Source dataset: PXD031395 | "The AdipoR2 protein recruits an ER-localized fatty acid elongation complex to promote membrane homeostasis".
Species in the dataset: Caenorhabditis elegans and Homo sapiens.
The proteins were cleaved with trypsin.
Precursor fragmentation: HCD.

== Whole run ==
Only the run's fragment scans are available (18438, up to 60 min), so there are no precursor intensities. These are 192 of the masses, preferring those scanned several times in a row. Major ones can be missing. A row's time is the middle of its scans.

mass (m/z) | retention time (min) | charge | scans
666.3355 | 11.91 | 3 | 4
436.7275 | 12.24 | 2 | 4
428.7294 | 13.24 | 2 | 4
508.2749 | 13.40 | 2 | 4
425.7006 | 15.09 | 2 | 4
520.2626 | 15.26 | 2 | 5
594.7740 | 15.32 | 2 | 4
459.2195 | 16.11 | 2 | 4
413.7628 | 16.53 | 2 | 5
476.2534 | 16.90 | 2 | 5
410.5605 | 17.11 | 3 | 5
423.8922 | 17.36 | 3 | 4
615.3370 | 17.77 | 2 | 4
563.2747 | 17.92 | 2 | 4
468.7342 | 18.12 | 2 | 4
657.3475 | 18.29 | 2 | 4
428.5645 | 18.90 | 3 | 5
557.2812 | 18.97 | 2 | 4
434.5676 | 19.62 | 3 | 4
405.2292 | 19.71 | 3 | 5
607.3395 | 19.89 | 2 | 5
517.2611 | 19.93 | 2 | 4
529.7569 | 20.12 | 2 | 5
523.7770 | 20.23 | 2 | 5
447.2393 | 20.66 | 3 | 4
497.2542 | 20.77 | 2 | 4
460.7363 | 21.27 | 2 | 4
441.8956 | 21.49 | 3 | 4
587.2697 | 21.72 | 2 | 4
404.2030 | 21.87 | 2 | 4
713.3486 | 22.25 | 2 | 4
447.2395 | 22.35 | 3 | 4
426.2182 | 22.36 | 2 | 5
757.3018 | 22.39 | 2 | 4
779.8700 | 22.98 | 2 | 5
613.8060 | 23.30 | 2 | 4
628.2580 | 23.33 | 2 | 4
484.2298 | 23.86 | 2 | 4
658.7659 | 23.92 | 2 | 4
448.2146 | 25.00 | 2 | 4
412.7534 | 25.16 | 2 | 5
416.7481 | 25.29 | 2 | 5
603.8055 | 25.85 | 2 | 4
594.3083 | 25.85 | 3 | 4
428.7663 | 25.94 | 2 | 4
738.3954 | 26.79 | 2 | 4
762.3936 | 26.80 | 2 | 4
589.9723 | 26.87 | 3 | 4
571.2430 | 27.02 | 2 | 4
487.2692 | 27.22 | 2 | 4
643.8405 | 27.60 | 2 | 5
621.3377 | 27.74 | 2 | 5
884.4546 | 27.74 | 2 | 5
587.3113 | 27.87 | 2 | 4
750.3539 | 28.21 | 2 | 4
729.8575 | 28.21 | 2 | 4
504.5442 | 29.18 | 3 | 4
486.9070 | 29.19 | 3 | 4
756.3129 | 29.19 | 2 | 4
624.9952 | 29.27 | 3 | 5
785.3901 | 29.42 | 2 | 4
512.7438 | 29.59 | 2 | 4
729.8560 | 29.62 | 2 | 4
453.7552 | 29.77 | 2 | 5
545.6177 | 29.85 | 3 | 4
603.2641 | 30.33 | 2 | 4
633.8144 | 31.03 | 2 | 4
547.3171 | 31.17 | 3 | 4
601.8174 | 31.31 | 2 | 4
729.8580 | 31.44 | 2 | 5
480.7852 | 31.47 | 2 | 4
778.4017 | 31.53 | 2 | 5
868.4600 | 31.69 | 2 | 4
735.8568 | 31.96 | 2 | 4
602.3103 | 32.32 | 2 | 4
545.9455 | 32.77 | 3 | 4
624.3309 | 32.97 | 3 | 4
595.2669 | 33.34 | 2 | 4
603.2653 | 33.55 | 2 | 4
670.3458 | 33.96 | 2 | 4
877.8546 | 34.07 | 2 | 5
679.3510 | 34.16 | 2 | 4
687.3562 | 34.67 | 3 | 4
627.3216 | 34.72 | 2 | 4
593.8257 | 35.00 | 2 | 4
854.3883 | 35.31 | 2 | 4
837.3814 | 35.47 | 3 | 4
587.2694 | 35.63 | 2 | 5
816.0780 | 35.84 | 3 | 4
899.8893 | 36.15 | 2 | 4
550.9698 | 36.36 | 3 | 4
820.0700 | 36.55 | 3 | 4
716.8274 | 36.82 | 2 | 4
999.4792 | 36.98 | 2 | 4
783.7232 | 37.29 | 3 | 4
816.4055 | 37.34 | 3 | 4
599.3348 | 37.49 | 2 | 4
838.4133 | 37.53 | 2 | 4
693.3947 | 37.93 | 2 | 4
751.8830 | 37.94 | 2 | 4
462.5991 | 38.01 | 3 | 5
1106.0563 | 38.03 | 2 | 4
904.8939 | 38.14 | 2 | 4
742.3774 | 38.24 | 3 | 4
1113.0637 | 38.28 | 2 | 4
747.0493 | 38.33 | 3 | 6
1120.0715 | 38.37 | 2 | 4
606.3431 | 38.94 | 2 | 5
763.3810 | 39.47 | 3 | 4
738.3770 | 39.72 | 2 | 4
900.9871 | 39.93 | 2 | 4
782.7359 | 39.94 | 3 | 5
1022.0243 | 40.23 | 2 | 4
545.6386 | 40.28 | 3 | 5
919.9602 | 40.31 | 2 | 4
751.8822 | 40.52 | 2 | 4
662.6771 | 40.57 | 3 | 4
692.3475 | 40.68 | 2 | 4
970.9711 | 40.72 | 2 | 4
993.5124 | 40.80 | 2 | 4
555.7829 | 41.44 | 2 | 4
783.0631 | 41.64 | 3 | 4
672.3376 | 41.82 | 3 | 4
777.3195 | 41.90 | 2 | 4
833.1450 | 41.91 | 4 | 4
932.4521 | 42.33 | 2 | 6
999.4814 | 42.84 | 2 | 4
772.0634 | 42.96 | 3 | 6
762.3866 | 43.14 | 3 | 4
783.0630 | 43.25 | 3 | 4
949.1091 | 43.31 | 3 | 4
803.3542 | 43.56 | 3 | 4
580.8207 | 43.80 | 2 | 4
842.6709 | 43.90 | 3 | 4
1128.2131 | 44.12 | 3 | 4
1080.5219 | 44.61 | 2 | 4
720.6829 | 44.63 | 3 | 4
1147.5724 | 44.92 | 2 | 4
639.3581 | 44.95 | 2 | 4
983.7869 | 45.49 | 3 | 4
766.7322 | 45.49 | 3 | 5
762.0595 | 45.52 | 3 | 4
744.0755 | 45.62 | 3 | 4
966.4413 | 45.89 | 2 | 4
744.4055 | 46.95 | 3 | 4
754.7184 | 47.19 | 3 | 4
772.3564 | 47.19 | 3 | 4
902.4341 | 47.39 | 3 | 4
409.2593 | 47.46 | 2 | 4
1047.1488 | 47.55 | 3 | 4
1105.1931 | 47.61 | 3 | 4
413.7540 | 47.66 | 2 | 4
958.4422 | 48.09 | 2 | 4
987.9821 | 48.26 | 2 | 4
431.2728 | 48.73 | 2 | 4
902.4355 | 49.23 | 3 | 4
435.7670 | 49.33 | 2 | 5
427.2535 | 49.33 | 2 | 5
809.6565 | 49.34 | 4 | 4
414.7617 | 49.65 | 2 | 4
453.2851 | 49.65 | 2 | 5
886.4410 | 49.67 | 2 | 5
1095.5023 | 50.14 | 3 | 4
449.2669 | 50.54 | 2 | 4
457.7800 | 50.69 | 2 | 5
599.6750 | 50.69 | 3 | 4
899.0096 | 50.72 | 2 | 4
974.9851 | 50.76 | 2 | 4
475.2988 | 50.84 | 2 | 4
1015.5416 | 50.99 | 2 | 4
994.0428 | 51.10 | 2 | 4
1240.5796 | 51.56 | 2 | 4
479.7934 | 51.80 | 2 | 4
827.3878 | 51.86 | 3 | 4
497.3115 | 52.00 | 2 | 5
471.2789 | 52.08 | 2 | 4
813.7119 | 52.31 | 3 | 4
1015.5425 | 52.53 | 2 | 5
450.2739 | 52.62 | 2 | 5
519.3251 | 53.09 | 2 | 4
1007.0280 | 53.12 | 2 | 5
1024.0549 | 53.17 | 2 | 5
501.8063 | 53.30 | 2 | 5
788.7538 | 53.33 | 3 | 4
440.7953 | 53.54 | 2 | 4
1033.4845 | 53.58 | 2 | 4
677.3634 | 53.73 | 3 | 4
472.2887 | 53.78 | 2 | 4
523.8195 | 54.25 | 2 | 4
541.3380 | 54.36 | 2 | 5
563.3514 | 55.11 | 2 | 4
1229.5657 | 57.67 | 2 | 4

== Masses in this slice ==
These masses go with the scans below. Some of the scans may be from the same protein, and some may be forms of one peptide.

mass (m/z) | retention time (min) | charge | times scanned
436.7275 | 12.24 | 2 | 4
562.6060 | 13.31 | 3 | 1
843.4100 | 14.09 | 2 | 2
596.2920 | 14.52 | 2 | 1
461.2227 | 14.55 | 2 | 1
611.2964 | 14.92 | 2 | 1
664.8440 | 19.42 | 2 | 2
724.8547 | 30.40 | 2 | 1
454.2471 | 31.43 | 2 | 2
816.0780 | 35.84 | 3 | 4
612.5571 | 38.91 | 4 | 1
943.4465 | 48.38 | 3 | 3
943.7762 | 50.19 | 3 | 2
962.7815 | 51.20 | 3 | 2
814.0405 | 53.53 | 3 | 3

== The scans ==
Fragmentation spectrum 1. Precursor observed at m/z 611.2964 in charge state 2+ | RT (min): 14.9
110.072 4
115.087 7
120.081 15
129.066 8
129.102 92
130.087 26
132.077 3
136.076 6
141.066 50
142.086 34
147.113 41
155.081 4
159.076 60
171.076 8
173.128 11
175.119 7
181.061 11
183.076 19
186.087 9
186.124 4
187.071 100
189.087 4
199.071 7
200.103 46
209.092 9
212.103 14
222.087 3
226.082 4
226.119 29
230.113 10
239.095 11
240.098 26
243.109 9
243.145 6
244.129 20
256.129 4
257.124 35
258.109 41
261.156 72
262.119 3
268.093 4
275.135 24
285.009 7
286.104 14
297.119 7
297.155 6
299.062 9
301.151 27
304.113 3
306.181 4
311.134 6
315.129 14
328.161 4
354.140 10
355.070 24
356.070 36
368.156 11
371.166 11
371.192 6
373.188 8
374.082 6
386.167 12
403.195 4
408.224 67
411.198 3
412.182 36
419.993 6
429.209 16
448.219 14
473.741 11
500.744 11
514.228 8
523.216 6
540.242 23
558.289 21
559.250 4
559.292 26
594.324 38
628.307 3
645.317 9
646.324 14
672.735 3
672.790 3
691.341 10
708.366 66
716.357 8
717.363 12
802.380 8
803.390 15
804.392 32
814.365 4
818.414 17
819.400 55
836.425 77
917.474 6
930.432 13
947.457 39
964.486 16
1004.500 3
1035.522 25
Top candidate: ADAQQNK[Carboxymethyl]FNK (75%)
Fragment ions:
y1+ 147.11
y2+ 261.16
y3+ 408.22
y4+ 594.32
y5+ 708.37
y6+ 836.43
y7+ 964.49
y8+ 1035.52
b2+ 187.07
b3+ 258.11
b4+ 386.17
b5+ 514.23
b7+ 814.37
y1-H2O+ 129.10
y1-NH3+ 130.09
y2-H2O+ 243.15
y2-NH3+ 244.13
y5-NH3+ 691.34
y6-NH3+ 819.40
y7-NH3+ 947.46
b3-H2O+ 240.10
b4-H2O+ 368.16
a2+ 159.08
a3+ 230.11
internal-AQ 200.10
internal-QN 243.11
internal-QQ 257.12
internal-FN 262.12
internal-NK[Carboxymethyl] 301.15
internal-DAQ 315.13
internal-AQQ 328.16
internal-QQN 371.17
internal-QNK[Carboxymethyl] 429.21
internal-NK[Carboxymethyl]F 448.22
immonium F 120.08

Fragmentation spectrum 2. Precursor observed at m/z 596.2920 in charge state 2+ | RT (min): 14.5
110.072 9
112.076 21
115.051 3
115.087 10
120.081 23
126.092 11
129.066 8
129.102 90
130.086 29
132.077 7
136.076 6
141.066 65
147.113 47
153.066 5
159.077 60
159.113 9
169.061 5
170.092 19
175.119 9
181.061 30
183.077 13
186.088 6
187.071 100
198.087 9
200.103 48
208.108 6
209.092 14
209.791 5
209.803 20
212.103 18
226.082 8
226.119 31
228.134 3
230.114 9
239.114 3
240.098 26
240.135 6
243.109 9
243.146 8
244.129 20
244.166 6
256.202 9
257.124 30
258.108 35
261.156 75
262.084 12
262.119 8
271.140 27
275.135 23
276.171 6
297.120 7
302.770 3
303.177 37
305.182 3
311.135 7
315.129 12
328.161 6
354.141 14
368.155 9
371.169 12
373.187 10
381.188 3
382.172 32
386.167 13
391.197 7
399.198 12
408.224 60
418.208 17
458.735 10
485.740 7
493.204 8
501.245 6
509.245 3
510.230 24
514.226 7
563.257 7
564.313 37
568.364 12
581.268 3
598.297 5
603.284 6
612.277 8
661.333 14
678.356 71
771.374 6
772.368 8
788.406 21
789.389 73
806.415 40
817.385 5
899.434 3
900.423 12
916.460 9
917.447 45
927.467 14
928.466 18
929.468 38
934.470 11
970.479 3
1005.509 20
Top candidate: ADAQQNK[Formyl]FNK (90%)
Fragment ions:
y1+ 147.11
y2+ 261.16
y3+ 408.22
y4+ 564.31
y5+ 678.36
y6+ 806.42
y7+ 934.47
y8+ 1005.51
b2+ 187.07
b3+ 258.11
b4+ 386.17
b5+ 514.23
y1-H2O+ 129.10
y1-NH3+ 130.09
y2-H2O+ 243.15
y2-NH3+ 244.13
y3-NH3+ 391.20
y5-NH3+ 661.33
y6-NH3+ 789.39
y7-NH3+ 917.45
b2-H2O+ 169.06
b3-H2O+ 240.10
b4-H2O+ 368.16
a2+ 159.08
a3+ 230.11
internal-AQ 200.10
internal-QN 243.11
internal-QQ 257.12
internal-FN 262.12
internal-NK[Formyl] 271.14
internal-DAQ 315.13
internal-AQQ 328.16
internal-QQN 371.17
internal-QNK[Formyl] 399.20
internal-NK[Formyl]F 418.21
immonium F 120.08

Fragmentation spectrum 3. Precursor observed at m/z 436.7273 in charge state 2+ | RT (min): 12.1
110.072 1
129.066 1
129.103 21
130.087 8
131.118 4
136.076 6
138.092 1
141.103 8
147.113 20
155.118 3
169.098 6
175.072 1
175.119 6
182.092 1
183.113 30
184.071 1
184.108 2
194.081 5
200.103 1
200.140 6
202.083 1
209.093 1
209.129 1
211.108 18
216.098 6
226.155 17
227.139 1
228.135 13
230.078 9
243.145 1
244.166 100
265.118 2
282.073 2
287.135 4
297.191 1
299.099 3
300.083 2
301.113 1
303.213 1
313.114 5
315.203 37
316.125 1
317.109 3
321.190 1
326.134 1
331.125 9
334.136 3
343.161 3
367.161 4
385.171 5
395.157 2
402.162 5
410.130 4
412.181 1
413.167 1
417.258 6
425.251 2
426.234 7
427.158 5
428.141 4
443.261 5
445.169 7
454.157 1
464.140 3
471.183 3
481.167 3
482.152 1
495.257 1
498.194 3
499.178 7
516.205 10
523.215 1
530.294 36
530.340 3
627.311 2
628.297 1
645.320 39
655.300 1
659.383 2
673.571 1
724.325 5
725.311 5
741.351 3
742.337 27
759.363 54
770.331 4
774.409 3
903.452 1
Top candidate: LNDSQAPK (99%)
Fragment ions:
y1+ 147.11
y2+ 244.17
y3+ 315.20
y4+ 443.26
y5+ 530.29
y6+ 645.32
y7+ 759.36
b2+ 228.14
b3+ 343.16
y1-H2O+ 129.10
y1-NH3+ 130.09
y2-H2O+ 226.16
y2-NH3+ 227.14
y3-H2O+ 297.19
y4-H2O+ 425.25
y4-NH3+ 426.23
y6-H2O+ 627.31
y6-NH3+ 628.30
y7-H2O+ 741.35
y7-NH3+ 742.34
b2-NH3+ 211.11
b3-NH3+ 326.13
b4-H2O+ 412.18
b4-NH3+ 413.17
a2+ 200.14
internal-AP-CO 141.10
internal-AP 169.10
internal-QA 200.10
internal-ND-CO 202.08
internal-SQ 216.10
internal-ND 230.08
internal-SQA 287.14
internal-NDS-H2O 299.10
internal-DSQ-H2O 313.11
internal-NDS 317.11
internal-DSQ 331.13
internal-DSQA 402.16
internal-NDSQ 445.17

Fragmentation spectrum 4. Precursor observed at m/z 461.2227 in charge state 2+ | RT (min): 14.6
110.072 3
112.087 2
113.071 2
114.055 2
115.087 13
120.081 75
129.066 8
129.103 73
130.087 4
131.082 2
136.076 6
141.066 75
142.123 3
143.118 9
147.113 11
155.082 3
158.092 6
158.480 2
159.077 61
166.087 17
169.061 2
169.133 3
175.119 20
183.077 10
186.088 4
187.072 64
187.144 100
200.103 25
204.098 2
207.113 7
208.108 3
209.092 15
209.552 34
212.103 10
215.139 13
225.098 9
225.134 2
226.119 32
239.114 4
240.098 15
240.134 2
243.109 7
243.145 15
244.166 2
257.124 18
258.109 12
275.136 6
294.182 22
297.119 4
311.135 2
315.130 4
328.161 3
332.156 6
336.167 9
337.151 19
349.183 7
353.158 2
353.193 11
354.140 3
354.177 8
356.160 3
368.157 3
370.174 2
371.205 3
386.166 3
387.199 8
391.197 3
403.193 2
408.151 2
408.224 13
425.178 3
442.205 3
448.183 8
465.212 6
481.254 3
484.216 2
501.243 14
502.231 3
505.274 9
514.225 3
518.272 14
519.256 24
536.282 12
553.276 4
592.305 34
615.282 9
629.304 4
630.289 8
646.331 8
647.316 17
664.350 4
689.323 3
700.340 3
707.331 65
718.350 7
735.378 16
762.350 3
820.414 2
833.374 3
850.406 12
Against scan 2, the neutral mass is about 270.14 Da lighter. Recurring here: that scan's b2+, b3+, b4+ and b5+. Shifted by that mass: scan 2's y4+ to 294.18 (y2+ here), y5+ to 408.22 (y3+ here), y6+ to 536.28 (y4+ here), y8+ to 735.38 (y6+ here).
Top candidate: ADAQQNKF (99%)
Fragment ions:
y1+ 166.09
y2+ 294.18
y3+ 408.22
y4+ 536.28
y6+ 735.38
y7+ 850.41
b2+ 187.07
b3+ 258.11
b4+ 386.17
b5+ 514.23
y3-NH3+ 391.20
y4-H2O+ 518.27
y4-NH3+ 519.26
y5-NH3+ 647.32
y6-NH3+ 718.35
y7-NH3+ 833.37
b2-H2O+ 169.06
b3-H2O+ 240.10
b4-H2O+ 368.16
b7-NH3++ 370.17
a2+ 159.08
internal-DAQ 315.13
internal-AQQ 328.16
internal-QNK 371.21
internal-AQQN 442.21
immonium F 120.08

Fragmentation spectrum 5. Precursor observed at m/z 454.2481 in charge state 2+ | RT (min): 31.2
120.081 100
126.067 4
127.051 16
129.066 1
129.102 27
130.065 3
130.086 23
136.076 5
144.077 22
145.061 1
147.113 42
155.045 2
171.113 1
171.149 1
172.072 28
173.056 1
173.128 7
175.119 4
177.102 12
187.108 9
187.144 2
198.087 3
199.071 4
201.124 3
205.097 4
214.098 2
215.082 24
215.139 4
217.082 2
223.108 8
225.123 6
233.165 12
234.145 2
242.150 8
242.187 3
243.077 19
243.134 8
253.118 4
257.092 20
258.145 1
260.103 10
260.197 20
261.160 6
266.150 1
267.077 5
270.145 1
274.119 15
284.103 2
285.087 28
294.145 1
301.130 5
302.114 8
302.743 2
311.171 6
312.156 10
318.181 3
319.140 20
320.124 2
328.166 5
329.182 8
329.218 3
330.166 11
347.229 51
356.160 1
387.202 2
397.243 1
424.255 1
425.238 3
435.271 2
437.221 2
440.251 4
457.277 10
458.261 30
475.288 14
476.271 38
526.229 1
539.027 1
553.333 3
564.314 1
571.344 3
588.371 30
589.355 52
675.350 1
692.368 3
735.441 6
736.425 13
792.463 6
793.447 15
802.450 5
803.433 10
Top candidate: N[Deamidated]GFIQSLK (50%); alternatively NGFIQ[Deamidated]SLK (40%)
Fragment ions for the leading candidate:
y1+ 147.11
y2+ 260.20
y3+ 347.23
y4+ 475.29
y5+ 588.37
y6+ 735.44
y7+ 792.46
b2+ 173.06
b3+ 320.12
y1-H2O+ 129.10
y1-NH3+ 130.09
y2-H2O+ 242.19
y3-H2O+ 329.22
y4-H2O+ 457.28
y4-NH3+ 458.26
y5-NH3+ 571.34
b2-H2O+ 155.05
b3-H2O+ 302.11
a2+ 145.06
internal-IQS-H2O 311.17
internal-GFI 318.18
internal-IQS 329.18
immonium F 120.08

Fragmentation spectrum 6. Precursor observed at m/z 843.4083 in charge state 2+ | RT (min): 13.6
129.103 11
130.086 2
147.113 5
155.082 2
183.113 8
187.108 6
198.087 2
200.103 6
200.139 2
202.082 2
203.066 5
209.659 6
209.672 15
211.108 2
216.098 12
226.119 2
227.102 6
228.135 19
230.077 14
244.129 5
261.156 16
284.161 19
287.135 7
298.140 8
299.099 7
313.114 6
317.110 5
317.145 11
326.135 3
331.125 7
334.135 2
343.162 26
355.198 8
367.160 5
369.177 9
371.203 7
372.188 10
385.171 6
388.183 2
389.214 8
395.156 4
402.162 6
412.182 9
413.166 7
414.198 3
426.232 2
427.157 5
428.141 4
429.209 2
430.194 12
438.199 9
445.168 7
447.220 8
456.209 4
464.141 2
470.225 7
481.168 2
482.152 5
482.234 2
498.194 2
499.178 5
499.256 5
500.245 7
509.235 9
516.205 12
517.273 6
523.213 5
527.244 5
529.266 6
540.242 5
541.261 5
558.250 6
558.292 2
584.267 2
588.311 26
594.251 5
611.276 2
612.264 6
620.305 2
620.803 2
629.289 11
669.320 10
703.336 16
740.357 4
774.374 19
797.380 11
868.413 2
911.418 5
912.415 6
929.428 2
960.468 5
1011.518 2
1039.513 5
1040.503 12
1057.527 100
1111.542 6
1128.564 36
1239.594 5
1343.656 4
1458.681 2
Compared with scan 3, this peptide measures about 813.36 Da heavier. Shared peaks include scan 3's b2+, b3+ and y1+. Shifted by that mass: scan 3's y2+ to 1057.53 (y9+ here), y3+ to 1128.56 (y10+ here), y5+ to 1343.66 (y12+ here), y6+ to 1458.68 (y13+ here).
Top candidate: LNDSQAPK[Carboxymethyl]ADAQQNK (75%)
Fragment ions:
y1+ 147.11
y2+ 261.16
y3+ 389.21
y4+ 517.27
y5+ 588.31
y6+ 703.34
y7+ 774.37
y8+ 960.47
y9+ 1057.53
y9++ 529.27
y10+ 1128.56
y12+ 1343.66
y13+ 1458.68
b2+ 228.14
b3+ 343.16
b4+ 430.19
b5+ 558.25
b6+ 629.29
y1-H2O+ 129.10
y1-NH3+ 130.09
y2-NH3+ 244.13
y3-H2O+ 371.20
y3-NH3+ 372.19
y4-NH3+ 500.25
y9-H2O+ 1039.51
y9-NH3+ 1040.50
y10-NH3+ 1111.54
y11-NH3+ 1239.59
y11-NH3++ 620.31
b2-NH3+ 211.11
b3-NH3+ 326.14
b4-H2O+ 412.18
b4-NH3+ 413.17
b5-H2O+ 540.24
b6-H2O+ 611.28
b6-NH3+ 612.26
a2+ 200.14
internal-SQ-H2O 198.09
internal-QA 200.10
internal-ND-CO 202.08
internal-DS 203.07
internal-SQ 216.10
internal-ND 230.08
internal-PK[Carboxymethyl] 284.16
internal-SQA 287.14
internal-NDS-H2O 299.10
internal-DSQ-H2O 313.11
internal-NDS 317.11
internal-DSQ 331.13
internal-APK[Carboxymethyl] 355.20
internal-DSQA 402.16
internal-APK[Carboxymethyl]A 426.23
internal-NDSQ 445.17
internal-PK[Carboxymethyl]AD 470.23
internal-PK[Carboxymethyl]ADA 541.26
internal-PK[Carboxymethyl]ADAQ 669.32
y11-NH3++ isotope 620.80

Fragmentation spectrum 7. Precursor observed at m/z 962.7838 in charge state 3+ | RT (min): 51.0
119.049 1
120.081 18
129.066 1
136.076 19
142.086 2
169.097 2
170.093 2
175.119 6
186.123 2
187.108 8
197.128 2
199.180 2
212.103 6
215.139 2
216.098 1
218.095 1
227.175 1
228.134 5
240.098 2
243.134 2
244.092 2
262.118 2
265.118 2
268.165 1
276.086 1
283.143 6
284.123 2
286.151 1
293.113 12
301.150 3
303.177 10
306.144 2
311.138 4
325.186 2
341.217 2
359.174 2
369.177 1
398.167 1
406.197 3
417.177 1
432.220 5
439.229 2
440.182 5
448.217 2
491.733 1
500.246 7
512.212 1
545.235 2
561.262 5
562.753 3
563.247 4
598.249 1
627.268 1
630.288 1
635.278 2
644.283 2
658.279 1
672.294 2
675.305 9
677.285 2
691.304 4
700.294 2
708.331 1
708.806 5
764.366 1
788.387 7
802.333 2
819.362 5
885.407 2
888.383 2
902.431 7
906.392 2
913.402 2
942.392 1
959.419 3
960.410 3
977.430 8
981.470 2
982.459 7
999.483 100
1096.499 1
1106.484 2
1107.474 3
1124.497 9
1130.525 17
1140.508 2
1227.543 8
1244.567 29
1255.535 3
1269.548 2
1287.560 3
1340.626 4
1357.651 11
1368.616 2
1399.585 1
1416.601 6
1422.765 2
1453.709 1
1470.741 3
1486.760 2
Top candidate: FNK[Carboxymethyl]DQQSAFYEILNMPNLNEEQR (75%)
Fragment ions:
y1+ 175.12
y2+ 303.18
y3+ 432.22
y4+ 561.26
y5+ 675.31
y6+ 788.39
y7+ 902.43
y8+ 999.48
y8++ 500.25
y9+ 1130.53
y10+ 1244.57
y11+ 1357.65
y12+ 1470.74
b2+ 262.12
b3+ 448.22
b4+ 563.25
b5+ 691.30
b6+ 819.36
b7+ 906.39
b8+ 977.43
b9+ 1124.50
b9++ 562.75
b10+ 1287.56
b10++ 644.28
b11+ 1416.60
b11++ 708.81
y2-NH3+ 286.15
y5-NH3+ 658.28
y7-NH3+ 885.41
y8-H2O+ 981.47
y8-NH3+ 982.46
y8-NH3++ 491.73
y10-NH3+ 1227.54
y11-NH3+ 1340.63
y12-NH3+ 1453.71
b3-NH3++ 216.10
b4-H2O+ 545.24
b6-NH3+ 802.33
b7-H2O+ 888.38
b8-H2O+ 959.42
b8-NH3+ 960.41
b9-H2O+ 1106.48
b9-NH3+ 1107.47
b10-H2O+ 1269.55
b10-H2O++ 635.28
b11-NH3+ 1399.59
b11-NH3++ 700.29
a9+ 1096.50
internal-IL-CO 199.18
internal-PN 212.10
internal-EI-CO 215.14
internal-IL 227.18
internal-LN 228.13
internal-EI 243.13
internal-DQ 244.09
internal-YE-CO 265.12
internal-FY-CO 283.14
internal-YE 293.11
internal-NK[Carboxymethyl] 301.15
internal-SAF 306.14
internal-FY 311.14
internal-PNL 325.19
internal-ILN 341.22
internal-LNM 359.17
internal-YEI 406.20
internal-PNLN 439.23
internal-FYE 440.18
immonium F 120.08
immonium Y 136.08

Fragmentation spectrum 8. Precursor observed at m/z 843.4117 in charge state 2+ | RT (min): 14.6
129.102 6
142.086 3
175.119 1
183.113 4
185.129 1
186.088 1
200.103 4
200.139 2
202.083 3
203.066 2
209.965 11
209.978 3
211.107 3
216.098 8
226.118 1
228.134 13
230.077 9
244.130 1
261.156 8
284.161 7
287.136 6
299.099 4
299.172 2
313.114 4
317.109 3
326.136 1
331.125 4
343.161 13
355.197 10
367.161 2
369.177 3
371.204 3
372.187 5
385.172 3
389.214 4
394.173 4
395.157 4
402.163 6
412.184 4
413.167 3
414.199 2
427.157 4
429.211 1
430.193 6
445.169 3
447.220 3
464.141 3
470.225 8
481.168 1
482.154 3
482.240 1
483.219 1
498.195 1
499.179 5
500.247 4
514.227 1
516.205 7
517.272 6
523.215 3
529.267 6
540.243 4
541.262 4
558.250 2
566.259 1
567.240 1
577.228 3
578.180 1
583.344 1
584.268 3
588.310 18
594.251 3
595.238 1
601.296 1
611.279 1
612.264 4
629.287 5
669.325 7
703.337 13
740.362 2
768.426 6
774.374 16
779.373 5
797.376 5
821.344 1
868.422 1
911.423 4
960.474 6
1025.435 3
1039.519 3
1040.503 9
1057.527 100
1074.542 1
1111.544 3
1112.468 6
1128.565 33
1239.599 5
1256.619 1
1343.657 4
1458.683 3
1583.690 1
Against scan 3, the neutral mass is about 813.37 Da heavier. The peaks in common include that scan's b2+ and b3+. Moved by the same mass: that scan's y1+ to 960.47 (y8+ here), y2+ to 1057.53 (y9+ here), y3+ to 1128.57 (y10+ here), y4+ to 1256.62 (y11+ here), y5+ to 1343.66 (y12+ here).
Top candidate: LNDSQAPK[Carboxymethyl]ADAQQNK (75%)
Fragment ions:
y2+ 261.16
y3+ 389.21
y4+ 517.27
y5+ 588.31
y6+ 703.34
y7+ 774.37
y8+ 960.47
y9+ 1057.53
y9++ 529.27
y10+ 1128.57
y11+ 1256.62
y12+ 1343.66
y13+ 1458.68
b2+ 228.13
b3+ 343.16
b4+ 430.19
b5+ 558.25
b6+ 629.29
y1-H2O+ 129.10
y2-NH3+ 244.13
y3-H2O+ 371.20
y3-NH3+ 372.19
y4-NH3+ 500.25
y9-H2O+ 1039.52
y9-NH3+ 1040.50
y10-NH3+ 1111.54
y11-NH3+ 1239.60
b2-NH3+ 211.11
b3-NH3+ 326.14
b4-H2O+ 412.18
b4-NH3+ 413.17
b5-H2O+ 540.24
b6-H2O+ 611.28
b6-NH3+ 612.26
a2+ 200.14
a6+ 601.30
internal-QA 200.10
internal-ND-CO 202.08
internal-DS 203.07
internal-SQ 216.10
internal-ND 230.08
internal-PK[Carboxymethyl] 284.16
internal-SQA 287.14
internal-NDS-H2O 299.10
internal-DSQ-H2O 313.11
internal-NDS 317.11
internal-DSQ 331.13
internal-APK[Carboxymethyl] 355.20
internal-DSQA 402.16
internal-NDSQ 445.17
internal-PK[Carboxymethyl]AD 470.23
internal-PK[Carboxymethyl]ADA 541.26
internal-PK[Carboxymethyl]ADAQ 669.33

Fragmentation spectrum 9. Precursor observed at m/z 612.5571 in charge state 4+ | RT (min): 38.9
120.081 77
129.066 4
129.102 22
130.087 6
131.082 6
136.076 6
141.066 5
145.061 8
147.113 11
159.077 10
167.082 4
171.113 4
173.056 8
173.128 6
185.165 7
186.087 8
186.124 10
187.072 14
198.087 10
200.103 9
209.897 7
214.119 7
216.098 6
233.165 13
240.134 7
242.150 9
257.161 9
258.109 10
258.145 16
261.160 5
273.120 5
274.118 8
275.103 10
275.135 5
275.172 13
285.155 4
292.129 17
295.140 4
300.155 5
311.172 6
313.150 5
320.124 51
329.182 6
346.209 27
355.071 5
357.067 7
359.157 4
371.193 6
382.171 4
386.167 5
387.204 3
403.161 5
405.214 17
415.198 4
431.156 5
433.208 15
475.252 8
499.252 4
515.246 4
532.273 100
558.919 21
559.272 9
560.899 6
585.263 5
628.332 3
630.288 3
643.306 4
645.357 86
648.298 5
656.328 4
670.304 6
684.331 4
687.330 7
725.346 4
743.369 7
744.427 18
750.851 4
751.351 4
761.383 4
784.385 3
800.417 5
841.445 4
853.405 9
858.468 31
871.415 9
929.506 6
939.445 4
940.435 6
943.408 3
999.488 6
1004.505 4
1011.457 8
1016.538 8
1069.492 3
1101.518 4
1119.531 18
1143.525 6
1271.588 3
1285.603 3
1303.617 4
Top candidate: N[Deamidated]GFIQSLKDDPSQSANVLGEAQK (99%)
Fragment ions:
y1+ 147.11
y2+ 275.17
y3+ 346.21
y4+ 475.25
y5+ 532.27
y6+ 645.36
y7+ 744.43
y8+ 858.47
y9+ 929.51
y10+ 1016.54
b2+ 173.06
b3+ 320.12
b4+ 433.21
b6+ 648.30
b7+ 761.38
b9+ 1004.51
b10+ 1119.53
b12+ 1303.62
y1-H2O+ 129.10
y1-NH3+ 130.09
y2-H2O+ 257.16
y2-NH3+ 258.15
y3-NH3+ 329.18
y5-NH3+ 515.25
y6-NH3+ 628.33
y8-NH3+ 841.45
y13-NH3++ 656.33
y19-NH3++ 999.49
b4-H2O+ 415.20
b6-H2O+ 630.29
b7-H2O+ 743.37
b10-H2O+ 1101.52
b12-H2O+ 1285.60
b12-H2O++ 643.31
b14-H2O++ 750.85
b14-NH3++ 751.35
a2+ 145.06
a3+ 292.13
a4+ 405.21
internal-SA-CO 131.08
internal-SA-H2O 141.07
internal-SA 159.08
internal-LG 171.11
internal-AN 186.09
internal-NV-CO 186.12
internal-GE 187.07
internal-QS-H2O 198.09
internal-AQ 200.10
internal-NV 214.12
internal-QS 216.10
internal-FI-CO 233.17
internal-IQ 242.15
internal-GEA 258.11
internal-FI 261.16
internal-SAN 273.12
internal-ANV 285.16
internal-PSQ-H2O 295.14
internal-LGE 300.16
internal-PSQ 313.15
internal-KDD 359.16
internal-LGEA 371.19
internal-GEAQ 386.17
internal-PSQSAN 585.26
immonium F 120.08

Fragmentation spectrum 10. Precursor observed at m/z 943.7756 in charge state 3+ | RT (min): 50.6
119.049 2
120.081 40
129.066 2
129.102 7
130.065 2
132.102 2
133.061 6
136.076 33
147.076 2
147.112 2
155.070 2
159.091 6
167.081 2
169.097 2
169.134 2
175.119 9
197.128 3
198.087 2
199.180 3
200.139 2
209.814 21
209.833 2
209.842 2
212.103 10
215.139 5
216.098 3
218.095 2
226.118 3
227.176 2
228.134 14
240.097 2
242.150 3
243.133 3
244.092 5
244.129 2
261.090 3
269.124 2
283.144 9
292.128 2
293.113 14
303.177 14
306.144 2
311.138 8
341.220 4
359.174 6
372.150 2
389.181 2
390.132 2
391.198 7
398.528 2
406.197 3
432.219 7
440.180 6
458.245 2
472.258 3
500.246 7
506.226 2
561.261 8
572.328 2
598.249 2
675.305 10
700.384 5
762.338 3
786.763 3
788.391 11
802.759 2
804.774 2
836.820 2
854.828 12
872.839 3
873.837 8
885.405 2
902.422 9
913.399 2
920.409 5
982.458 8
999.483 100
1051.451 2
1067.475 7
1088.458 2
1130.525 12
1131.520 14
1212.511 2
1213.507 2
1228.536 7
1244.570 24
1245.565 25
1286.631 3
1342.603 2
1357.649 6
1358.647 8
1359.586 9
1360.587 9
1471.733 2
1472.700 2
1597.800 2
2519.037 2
Top candidate: FN[Deamidated]KDQQSAFYEILNMPNLNEEQR (90%)
Fragment ions:
y1+ 175.12
y2+ 303.18
y3+ 432.22
y4+ 561.26
y5+ 675.31
y6+ 788.39
y8+ 999.48
y8++ 500.25
y9+ 1130.53
y10+ 1244.57
y11+ 1357.65
b3+ 391.20
b4+ 506.23
b6+ 762.34
b8+ 920.41
b9+ 1067.48
b11+ 1359.59
y7-NH3+ 885.41
y8-NH3+ 982.46
b10-NH3+ 1213.51
internal-QS-H2O 198.09
internal-IL-CO 199.18
internal-LN-CO 200.14
internal-PN 212.10
internal-EI-CO 215.14
internal-QS 216.10
internal-IL 227.18
internal-LN 228.13
internal-EI 243.13
internal-DQ 244.09
internal-N[Deamidated]K 244.13
internal-FY-CO 283.14
internal-YE 293.11
internal-SAF 306.14
internal-FY 311.14
internal-ILN 341.22
internal-LNM 359.17
internal-DQQ 372.15
internal-YEI 406.20
internal-FYE 440.18
internal-ILNM 472.26
immonium F 120.08
immonium Y 136.08
y9+ isotope 1131.52
y10+ isotope 1245.57
y11+ isotope 1358.65
b11+ isotope 1360.59

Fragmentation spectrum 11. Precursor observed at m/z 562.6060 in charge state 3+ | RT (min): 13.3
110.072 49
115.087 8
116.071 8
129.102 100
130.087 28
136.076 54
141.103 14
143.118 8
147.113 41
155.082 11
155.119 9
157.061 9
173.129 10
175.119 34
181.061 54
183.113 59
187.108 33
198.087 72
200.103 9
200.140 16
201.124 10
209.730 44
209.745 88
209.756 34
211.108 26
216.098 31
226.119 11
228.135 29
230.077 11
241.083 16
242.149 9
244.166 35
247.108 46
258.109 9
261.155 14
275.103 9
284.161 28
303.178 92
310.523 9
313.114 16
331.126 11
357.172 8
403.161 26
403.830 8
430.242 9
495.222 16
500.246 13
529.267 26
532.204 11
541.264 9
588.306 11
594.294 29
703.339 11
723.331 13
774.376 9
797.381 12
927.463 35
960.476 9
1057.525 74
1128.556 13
Compared with scan 3, the neutral mass is about 813.36 Da heavier. The peaks in common include that scan's b2+ and y1+. Moved by the same mass: that scan's y2+ to 1057.53 (y9+ here), y3+ to 1128.56 (y10+ here).
Top candidate: LNDSQAPK[Carboxymethyl]ADAQQNK (75%)
Fragment ions:
y1+ 147.11
y2+ 261.16
y5+ 588.31
y6+ 703.34
y7+ 774.38
y8+ 960.48
y9+ 1057.53
y9++ 529.27
y10+ 1128.56
b2+ 228.14
y1-H2O+ 129.10
y1-NH3+ 130.09
y4-NH3+ 500.25
b2-NH3+ 211.11
a2+ 200.14
internal-ADA 258.11
internal-DSQ-H2O 313.11
internal-DSQ 331.13
internal-PK[Carboxymethyl]ADA 541.26

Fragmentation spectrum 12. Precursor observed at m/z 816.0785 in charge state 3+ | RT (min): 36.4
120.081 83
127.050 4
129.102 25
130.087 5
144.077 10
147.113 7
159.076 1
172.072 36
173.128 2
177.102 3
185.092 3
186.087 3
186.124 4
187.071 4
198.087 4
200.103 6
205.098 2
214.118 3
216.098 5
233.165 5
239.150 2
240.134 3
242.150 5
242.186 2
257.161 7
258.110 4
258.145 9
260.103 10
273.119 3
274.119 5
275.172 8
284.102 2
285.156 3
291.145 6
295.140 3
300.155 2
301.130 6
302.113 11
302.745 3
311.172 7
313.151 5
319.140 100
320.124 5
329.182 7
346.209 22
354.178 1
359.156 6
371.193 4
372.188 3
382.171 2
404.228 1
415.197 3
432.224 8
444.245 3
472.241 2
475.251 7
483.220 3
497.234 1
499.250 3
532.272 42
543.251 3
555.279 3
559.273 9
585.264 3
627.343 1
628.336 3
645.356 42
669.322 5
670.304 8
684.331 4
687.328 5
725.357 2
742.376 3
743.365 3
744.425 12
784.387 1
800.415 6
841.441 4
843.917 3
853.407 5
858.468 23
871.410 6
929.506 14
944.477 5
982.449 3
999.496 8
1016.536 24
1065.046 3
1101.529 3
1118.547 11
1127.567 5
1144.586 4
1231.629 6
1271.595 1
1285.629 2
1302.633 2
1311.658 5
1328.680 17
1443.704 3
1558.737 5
Against scan 9, this peptide measures about 0.99 Da lighter. The peaks in common include that scan's y3+, y4+, y5+, y6+, y7+, y8+, y9+ and y10+. Shifted by that mass: that scan's b2+ to 172.07, b3+ to 319.14, b4+ to 432.22, b10+ to 1118.55, b12+ to 1302.63.
Top candidate: NGFIQSLKDDPSQSANVLGEAQK (99%)
Fragment ions:
y1+ 147.11
y2+ 275.17
y3+ 346.21
y4+ 475.25
y5+ 532.27
y6+ 645.36
y7+ 744.43
y8+ 858.47
y9+ 929.51
y10+ 1016.54
y11+ 1144.59
y12+ 1231.63
y13+ 1328.68
y14+ 1443.70
y15+ 1558.74
y16++ 843.92
b2+ 172.07
b3+ 319.14
b4+ 432.22
b10+ 1118.55
b12+ 1302.63
y1-H2O+ 129.10
y1-NH3+ 130.09
y2-H2O+ 257.16
y2-NH3+ 258.15
y3-NH3+ 329.18
y6-H2O+ 627.34
y8-NH3+ 841.44
y11-NH3+ 1127.57
y13-NH3+ 1311.66
b3-H2O+ 301.13
b3-NH3+ 302.11
b4-NH3+ 415.20
b5-NH3+ 543.25
b7-NH3+ 743.37
b10-NH3+ 1101.53
a2+ 144.08
a3+ 291.15
a4+ 404.23
internal-SA 159.08
internal-GF-CO 177.10
internal-PS 185.09
internal-AN 186.09
internal-NV-CO 186.12
internal-GE 187.07
internal-QS-H2O 198.09
internal-AQ 200.10
internal-GF 205.10
internal-NV 214.12
internal-QS 216.10
internal-IQ 242.15
internal-LK 242.19
internal-GEA 258.11
internal-SAN 273.12
internal-ANV 285.16
internal-PSQ-H2O 295.14
internal-LGE 300.16
internal-PSQ 313.15
internal-KDD 359.16
internal-LGEA 371.19
internal-SANV 372.19
internal-SLKD 444.25
internal-LKDD 472.24
internal-PSQSAN 585.26
immonium F 120.08

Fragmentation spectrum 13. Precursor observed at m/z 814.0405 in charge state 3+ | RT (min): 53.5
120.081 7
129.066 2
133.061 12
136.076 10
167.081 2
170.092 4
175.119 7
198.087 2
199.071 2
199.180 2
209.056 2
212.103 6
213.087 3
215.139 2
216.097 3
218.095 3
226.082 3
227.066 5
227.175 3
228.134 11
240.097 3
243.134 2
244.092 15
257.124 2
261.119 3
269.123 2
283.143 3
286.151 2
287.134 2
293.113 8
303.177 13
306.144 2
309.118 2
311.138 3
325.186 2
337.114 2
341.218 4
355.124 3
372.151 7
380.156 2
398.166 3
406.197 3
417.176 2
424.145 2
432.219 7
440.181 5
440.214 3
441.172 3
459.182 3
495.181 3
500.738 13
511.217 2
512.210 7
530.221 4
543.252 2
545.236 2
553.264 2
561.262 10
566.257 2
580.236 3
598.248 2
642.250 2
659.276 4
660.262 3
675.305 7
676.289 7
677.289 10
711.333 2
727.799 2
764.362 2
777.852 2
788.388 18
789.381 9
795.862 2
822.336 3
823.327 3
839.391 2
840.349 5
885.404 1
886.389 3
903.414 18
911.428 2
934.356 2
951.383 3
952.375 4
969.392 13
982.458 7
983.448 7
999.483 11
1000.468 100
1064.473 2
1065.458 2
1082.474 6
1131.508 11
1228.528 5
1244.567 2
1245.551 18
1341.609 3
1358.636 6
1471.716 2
Compared with scan 10, this peptide measures about 389.21 Da lighter. The peaks in common include that scan's y1+, y2+, y3+, y4+, y5+ and y6+.
Top candidate: DQQSAFYEILNMPN[Deamidated]LNEEQR (65%); alternatively DQQSAFYEILNMPNLN[Deamidated]EEQR (35%)
Fragment ions for the leading candidate:
y1+ 175.12
y2+ 303.18
y3+ 432.22
y4+ 561.26
y5+ 675.31
y6+ 788.39
y7+ 903.41
y8+ 1000.47
y8++ 500.74
y9+ 1131.51
y9++ 566.26
y10+ 1245.55
y11+ 1358.64
y12+ 1471.72
b2+ 244.09
b3+ 372.15
b4+ 459.18
b5+ 530.22
b6+ 677.29
b7+ 840.35
b8+ 969.39
b9+ 1082.47
y2-NH3+ 286.15
y4-H2O+ 543.25
y7-H2O+ 885.40
y7-NH3+ 886.39
y8-H2O+ 982.46
y8-NH3+ 983.45
y10-NH3+ 1228.53
y11-NH3+ 1341.61
b2-H2O+ 226.08
b2-NH3+ 227.07
b3-NH3+ 355.12
b4-H2O+ 441.17
b5-H2O+ 512.21
b6-H2O+ 659.28
b6-NH3+ 660.26
b7-H2O+ 822.34
b7-NH3+ 823.33
b8-H2O+ 951.38
b8-NH3+ 952.38
b9-H2O+ 1064.47
b9-NH3+ 1065.46
a2+ 216.10
internal-IL-CO 199.18
internal-PN[Deamidated] 213.09
internal-EI-CO 215.14
internal-IL 227.18
internal-LN 228.13
internal-EI 243.13
internal-QQ 257.12
internal-QSA-H2O 269.12
internal-FY-CO 283.14
internal-QSA 287.13
internal-YE 293.11
internal-SAF 306.14
internal-FY 311.14
internal-ILN 341.22
internal-YEI 406.20
internal-FYE 440.18
internal-PN[Deamidated]LN 440.21
internal-AFYE 511.22
internal-FYEI 553.26
immonium F 120.08
immonium Y 136.08

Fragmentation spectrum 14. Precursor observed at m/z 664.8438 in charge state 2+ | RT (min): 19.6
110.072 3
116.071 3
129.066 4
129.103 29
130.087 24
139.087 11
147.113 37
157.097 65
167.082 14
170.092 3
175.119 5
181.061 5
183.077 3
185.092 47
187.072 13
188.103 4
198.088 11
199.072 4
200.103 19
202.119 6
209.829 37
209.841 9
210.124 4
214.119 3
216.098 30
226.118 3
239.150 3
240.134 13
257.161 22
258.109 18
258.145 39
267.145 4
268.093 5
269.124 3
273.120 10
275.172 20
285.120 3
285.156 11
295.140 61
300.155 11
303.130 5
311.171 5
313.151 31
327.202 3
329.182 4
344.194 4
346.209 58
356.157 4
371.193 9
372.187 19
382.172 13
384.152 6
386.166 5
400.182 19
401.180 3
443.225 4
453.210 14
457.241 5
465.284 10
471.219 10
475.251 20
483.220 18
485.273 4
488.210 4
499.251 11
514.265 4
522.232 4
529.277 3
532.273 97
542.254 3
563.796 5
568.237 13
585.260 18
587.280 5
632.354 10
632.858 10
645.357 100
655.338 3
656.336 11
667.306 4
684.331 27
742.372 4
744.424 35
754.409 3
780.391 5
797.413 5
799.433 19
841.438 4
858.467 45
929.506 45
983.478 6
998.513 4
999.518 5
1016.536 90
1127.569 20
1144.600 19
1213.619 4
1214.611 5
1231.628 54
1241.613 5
Against scan 12, the neutral mass is about 1117.54 Da lighter. Recurring here: scan 12's y5+, y6+, y7+, y8+, y9+, y10+, y11+ and y12+. Shifted by that mass: that scan's b12+ to 185.09 (b2+ here).
Top candidate: PSQSANVLGEAQK (99%)
Fragment ions:
y1+ 147.11
y2+ 275.17
y3+ 346.21
y4+ 475.25
y5+ 532.27
y6+ 645.36
y7+ 744.42
y8+ 858.47
y9+ 929.51
y10+ 1016.54
y11+ 1144.60
y12+ 1231.63
b2+ 185.09
b3+ 313.15
b4+ 400.18
b5+ 471.22
b6+ 585.26
b7+ 684.33
b8+ 797.41
b10+ 983.48
y1-H2O+ 129.10
y1-NH3+ 130.09
y2-H2O+ 257.16
y2-NH3+ 258.15
y3-NH3+ 329.18
y4-H2O+ 457.24
y5-H2O+ 514.27
y8-NH3+ 841.44
y10-NH3+ 999.52
y11-NH3+ 1127.57
y11-H2O++ 563.80
y12-H2O+ 1213.62
y12-NH3+ 1214.61
b2-H2O+ 167.08
b3-H2O+ 295.14
b4-H2O+ 382.17
b5-H2O+ 453.21
b6-NH3+ 568.24
b7-NH3+ 667.31
b8-NH3+ 780.39
a2+ 157.10
a3+ 285.16
a4+ 372.19
a5+ 443.23
prec-NH3++ 656.34
internal-GE 187.07
internal-SQ-CO 188.10
internal-SQ-H2O 198.09
internal-AQ 200.10
internal-NV 214.12
internal-SQ 216.10
internal-GEA 258.11
internal-SAN 273.12
internal-SQS-H2O 285.12
internal-LGE 300.16
internal-SQS 303.13
internal-NVL 327.20
internal-LGEA 371.19
internal-GEAQ 386.17
internal-QSAN 401.18

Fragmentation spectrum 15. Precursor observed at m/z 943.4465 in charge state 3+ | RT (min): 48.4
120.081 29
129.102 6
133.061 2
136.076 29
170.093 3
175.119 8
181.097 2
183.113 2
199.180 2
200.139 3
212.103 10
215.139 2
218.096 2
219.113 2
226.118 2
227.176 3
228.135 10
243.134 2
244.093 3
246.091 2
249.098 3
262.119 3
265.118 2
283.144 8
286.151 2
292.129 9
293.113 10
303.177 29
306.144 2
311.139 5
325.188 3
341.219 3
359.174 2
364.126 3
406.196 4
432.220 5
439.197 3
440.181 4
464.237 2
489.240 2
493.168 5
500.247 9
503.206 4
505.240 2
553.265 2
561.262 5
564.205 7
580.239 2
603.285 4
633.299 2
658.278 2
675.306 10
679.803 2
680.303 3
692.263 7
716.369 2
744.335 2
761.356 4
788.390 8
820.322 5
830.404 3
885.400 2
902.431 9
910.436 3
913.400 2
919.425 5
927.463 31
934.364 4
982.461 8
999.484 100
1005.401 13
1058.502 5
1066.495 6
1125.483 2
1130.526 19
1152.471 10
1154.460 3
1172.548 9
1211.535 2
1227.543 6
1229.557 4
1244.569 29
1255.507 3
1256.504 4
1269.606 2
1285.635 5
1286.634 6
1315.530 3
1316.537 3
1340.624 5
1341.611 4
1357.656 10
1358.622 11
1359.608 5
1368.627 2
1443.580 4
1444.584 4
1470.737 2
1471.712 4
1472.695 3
Against scan 10, the neutral mass is about 0.99 Da lighter. Recurring here: scan 10's y4+, y5+, y6+, y8+, y8++, y9+, y10+ and y11+. Shifted by that mass: that scan's b4+ to 505.24, b6+ to 761.36, b8+ to 919.43, b9+ to 1066.50.
Top candidate: FNKDQQSAFYEILNMPNLNEEQR (99%)
Fragment ions:
y1+ 175.12
y2+ 303.18
y3+ 432.22
y4+ 561.26
y5+ 675.31
y6+ 788.39
y7+ 902.43
y8+ 999.48
y8++ 500.25
y9+ 1130.53
y10+ 1244.57
y11+ 1357.66
y12+ 1470.74
b2+ 262.12
b4+ 505.24
b5+ 633.30
b6+ 761.36
b8+ 919.43
b9+ 1066.50
b10+ 1229.56
b11++ 679.80
y2-NH3+ 286.15
y5-NH3+ 658.28
y7-NH3+ 885.40
y8-NH3+ 982.46
y10-NH3+ 1227.54
y11-NH3+ 1340.62
b6-NH3+ 744.34
internal-IL-CO 199.18
internal-LN-CO 200.14
internal-PN 212.10
internal-EI-CO 215.14
internal-NM-CO 218.10
internal-AF 219.11
internal-IL 227.18
internal-LN 228.14
internal-EI 243.13
internal-DQ 244.09
internal-NM 246.09
internal-YE-CO 265.12
internal-FY-CO 283.14
internal-YE 293.11
internal-SAF 306.14
internal-FY 311.14
internal-PNL 325.19
internal-ILN 341.22
internal-LNM 359.17
internal-YEI 406.20
internal-FYE 440.18
internal-FYEI 553.27
immonium F 120.08
immonium Y 136.08
b11++ isotope 680.30

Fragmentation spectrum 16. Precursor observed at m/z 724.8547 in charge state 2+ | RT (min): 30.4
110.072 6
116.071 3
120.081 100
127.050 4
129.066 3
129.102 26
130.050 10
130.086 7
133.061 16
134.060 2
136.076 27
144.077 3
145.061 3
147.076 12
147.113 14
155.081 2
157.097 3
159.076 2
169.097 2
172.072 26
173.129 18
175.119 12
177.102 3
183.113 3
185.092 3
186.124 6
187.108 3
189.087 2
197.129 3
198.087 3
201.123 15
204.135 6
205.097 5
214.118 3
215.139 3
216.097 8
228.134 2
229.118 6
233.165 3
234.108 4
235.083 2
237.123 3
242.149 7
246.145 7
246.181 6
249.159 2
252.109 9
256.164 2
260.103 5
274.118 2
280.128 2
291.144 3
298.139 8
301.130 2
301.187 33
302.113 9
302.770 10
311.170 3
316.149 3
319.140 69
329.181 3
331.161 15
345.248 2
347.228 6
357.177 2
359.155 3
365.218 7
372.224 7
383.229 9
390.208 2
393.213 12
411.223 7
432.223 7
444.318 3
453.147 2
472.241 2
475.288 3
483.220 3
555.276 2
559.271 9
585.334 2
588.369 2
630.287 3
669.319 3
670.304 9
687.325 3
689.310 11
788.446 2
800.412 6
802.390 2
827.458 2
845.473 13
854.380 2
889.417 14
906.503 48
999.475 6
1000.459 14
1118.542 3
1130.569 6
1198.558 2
Against scan 12, this peptide measures about 997.52 Da lighter. Shared peaks include scan 12's b2+, b3+, b4+ and b10+. Shifted by that mass: that scan's y12+ to 234.11 (y2+ here), y13+ to 331.16 (y3+ here).
Top candidate: NGFIQSLKDDPSQ (99%)
Fragment ions:
y1+ 147.08
y2+ 234.11
y3+ 331.16
y6+ 689.31
y7+ 802.39
y8+ 889.42
y10+ 1130.57
b2+ 172.07
b3+ 319.14
b4+ 432.22
b10+ 1118.54
y1-H2O+ 129.07
y1-NH3+ 130.05
y2-H2O+ 216.10
y9-H2O+ 999.48
y9-NH3+ 1000.46
b3-H2O+ 301.13
b3-NH3+ 302.11
b6-NH3+ 630.29
a2+ 144.08
a3+ 291.14
internal-IQS-H2O 311.17
internal-IQS 329.18
internal-KDD 359.16
internal-LKDD 472.24
immonium F 120.08

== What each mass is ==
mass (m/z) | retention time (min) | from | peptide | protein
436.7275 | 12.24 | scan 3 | LNDSQAPK | spa of Staphylococcus aureus, a contaminant
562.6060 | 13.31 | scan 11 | LNDSQAPK[Carboxymethyl]ADAQQNK (uncertain) | spa of Staphylococcus aureus, a contaminant, if the peptide is right
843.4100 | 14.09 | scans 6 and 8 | LNDSQAPK[Carboxymethyl]ADAQQNK (uncertain) | spa of Staphylococcus aureus, a contaminant, if the peptide is right
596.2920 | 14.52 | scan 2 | ADAQQNK[Formyl]FNK | spa of Staphylococcus aureus, a contaminant
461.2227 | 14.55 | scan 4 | ADAQQNKF | spa of Staphylococcus aureus, a contaminant
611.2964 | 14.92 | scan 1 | ADAQQNK[Carboxymethyl]FNK (uncertain) | spa of Staphylococcus aureus, a contaminant, if the peptide is right
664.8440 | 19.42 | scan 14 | PSQSANVLGEAQK | spa of Staphylococcus aureus, a contaminant
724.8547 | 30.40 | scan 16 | NGFIQSLKDDPSQ | spa of Staphylococcus aureus, a contaminant
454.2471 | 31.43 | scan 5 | N[Deamidated]GFIQSLK (site uncertain) | spa of Staphylococcus aureus, a contaminant
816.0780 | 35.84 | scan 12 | NGFIQSLKDDPSQSANVLGEAQK | spa of Staphylococcus aureus, a contaminant
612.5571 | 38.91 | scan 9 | N[Deamidated]GFIQSLKDDPSQSANVLGEAQK | spa of Staphylococcus aureus, a contaminant
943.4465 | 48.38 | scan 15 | FNKDQQSAFYEILNMPNLNEEQR | spa of Staphylococcus aureus, a contaminant
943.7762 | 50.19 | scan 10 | FN[Deamidated]KDQQSAFYEILNMPNLNEEQR | spa of Staphylococcus aureus, a contaminant
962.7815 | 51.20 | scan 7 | FNK[Carboxymethyl]DQQSAFYEILNMPNLNEEQR (uncertain) | spa of Staphylococcus aureus, a contaminant, if the peptide is right
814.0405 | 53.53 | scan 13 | DQQSAFYEILNMPN[Deamidated]LNEEQR (site uncertain) | spa of Staphylococcus aureus, a contaminant

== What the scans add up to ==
- Scans 2, 3, 4, 5, 9, 10, 12, 13, 14, 15 and 16: 9 peptides of Immunoglobulin G-binding protein A (spa, P38507, Staphylococcus aureus), a common contaminant. These scans cover residues 62-122 of its 508 residues. Scans 1, 6, 7, 8 and 11 may belong here too.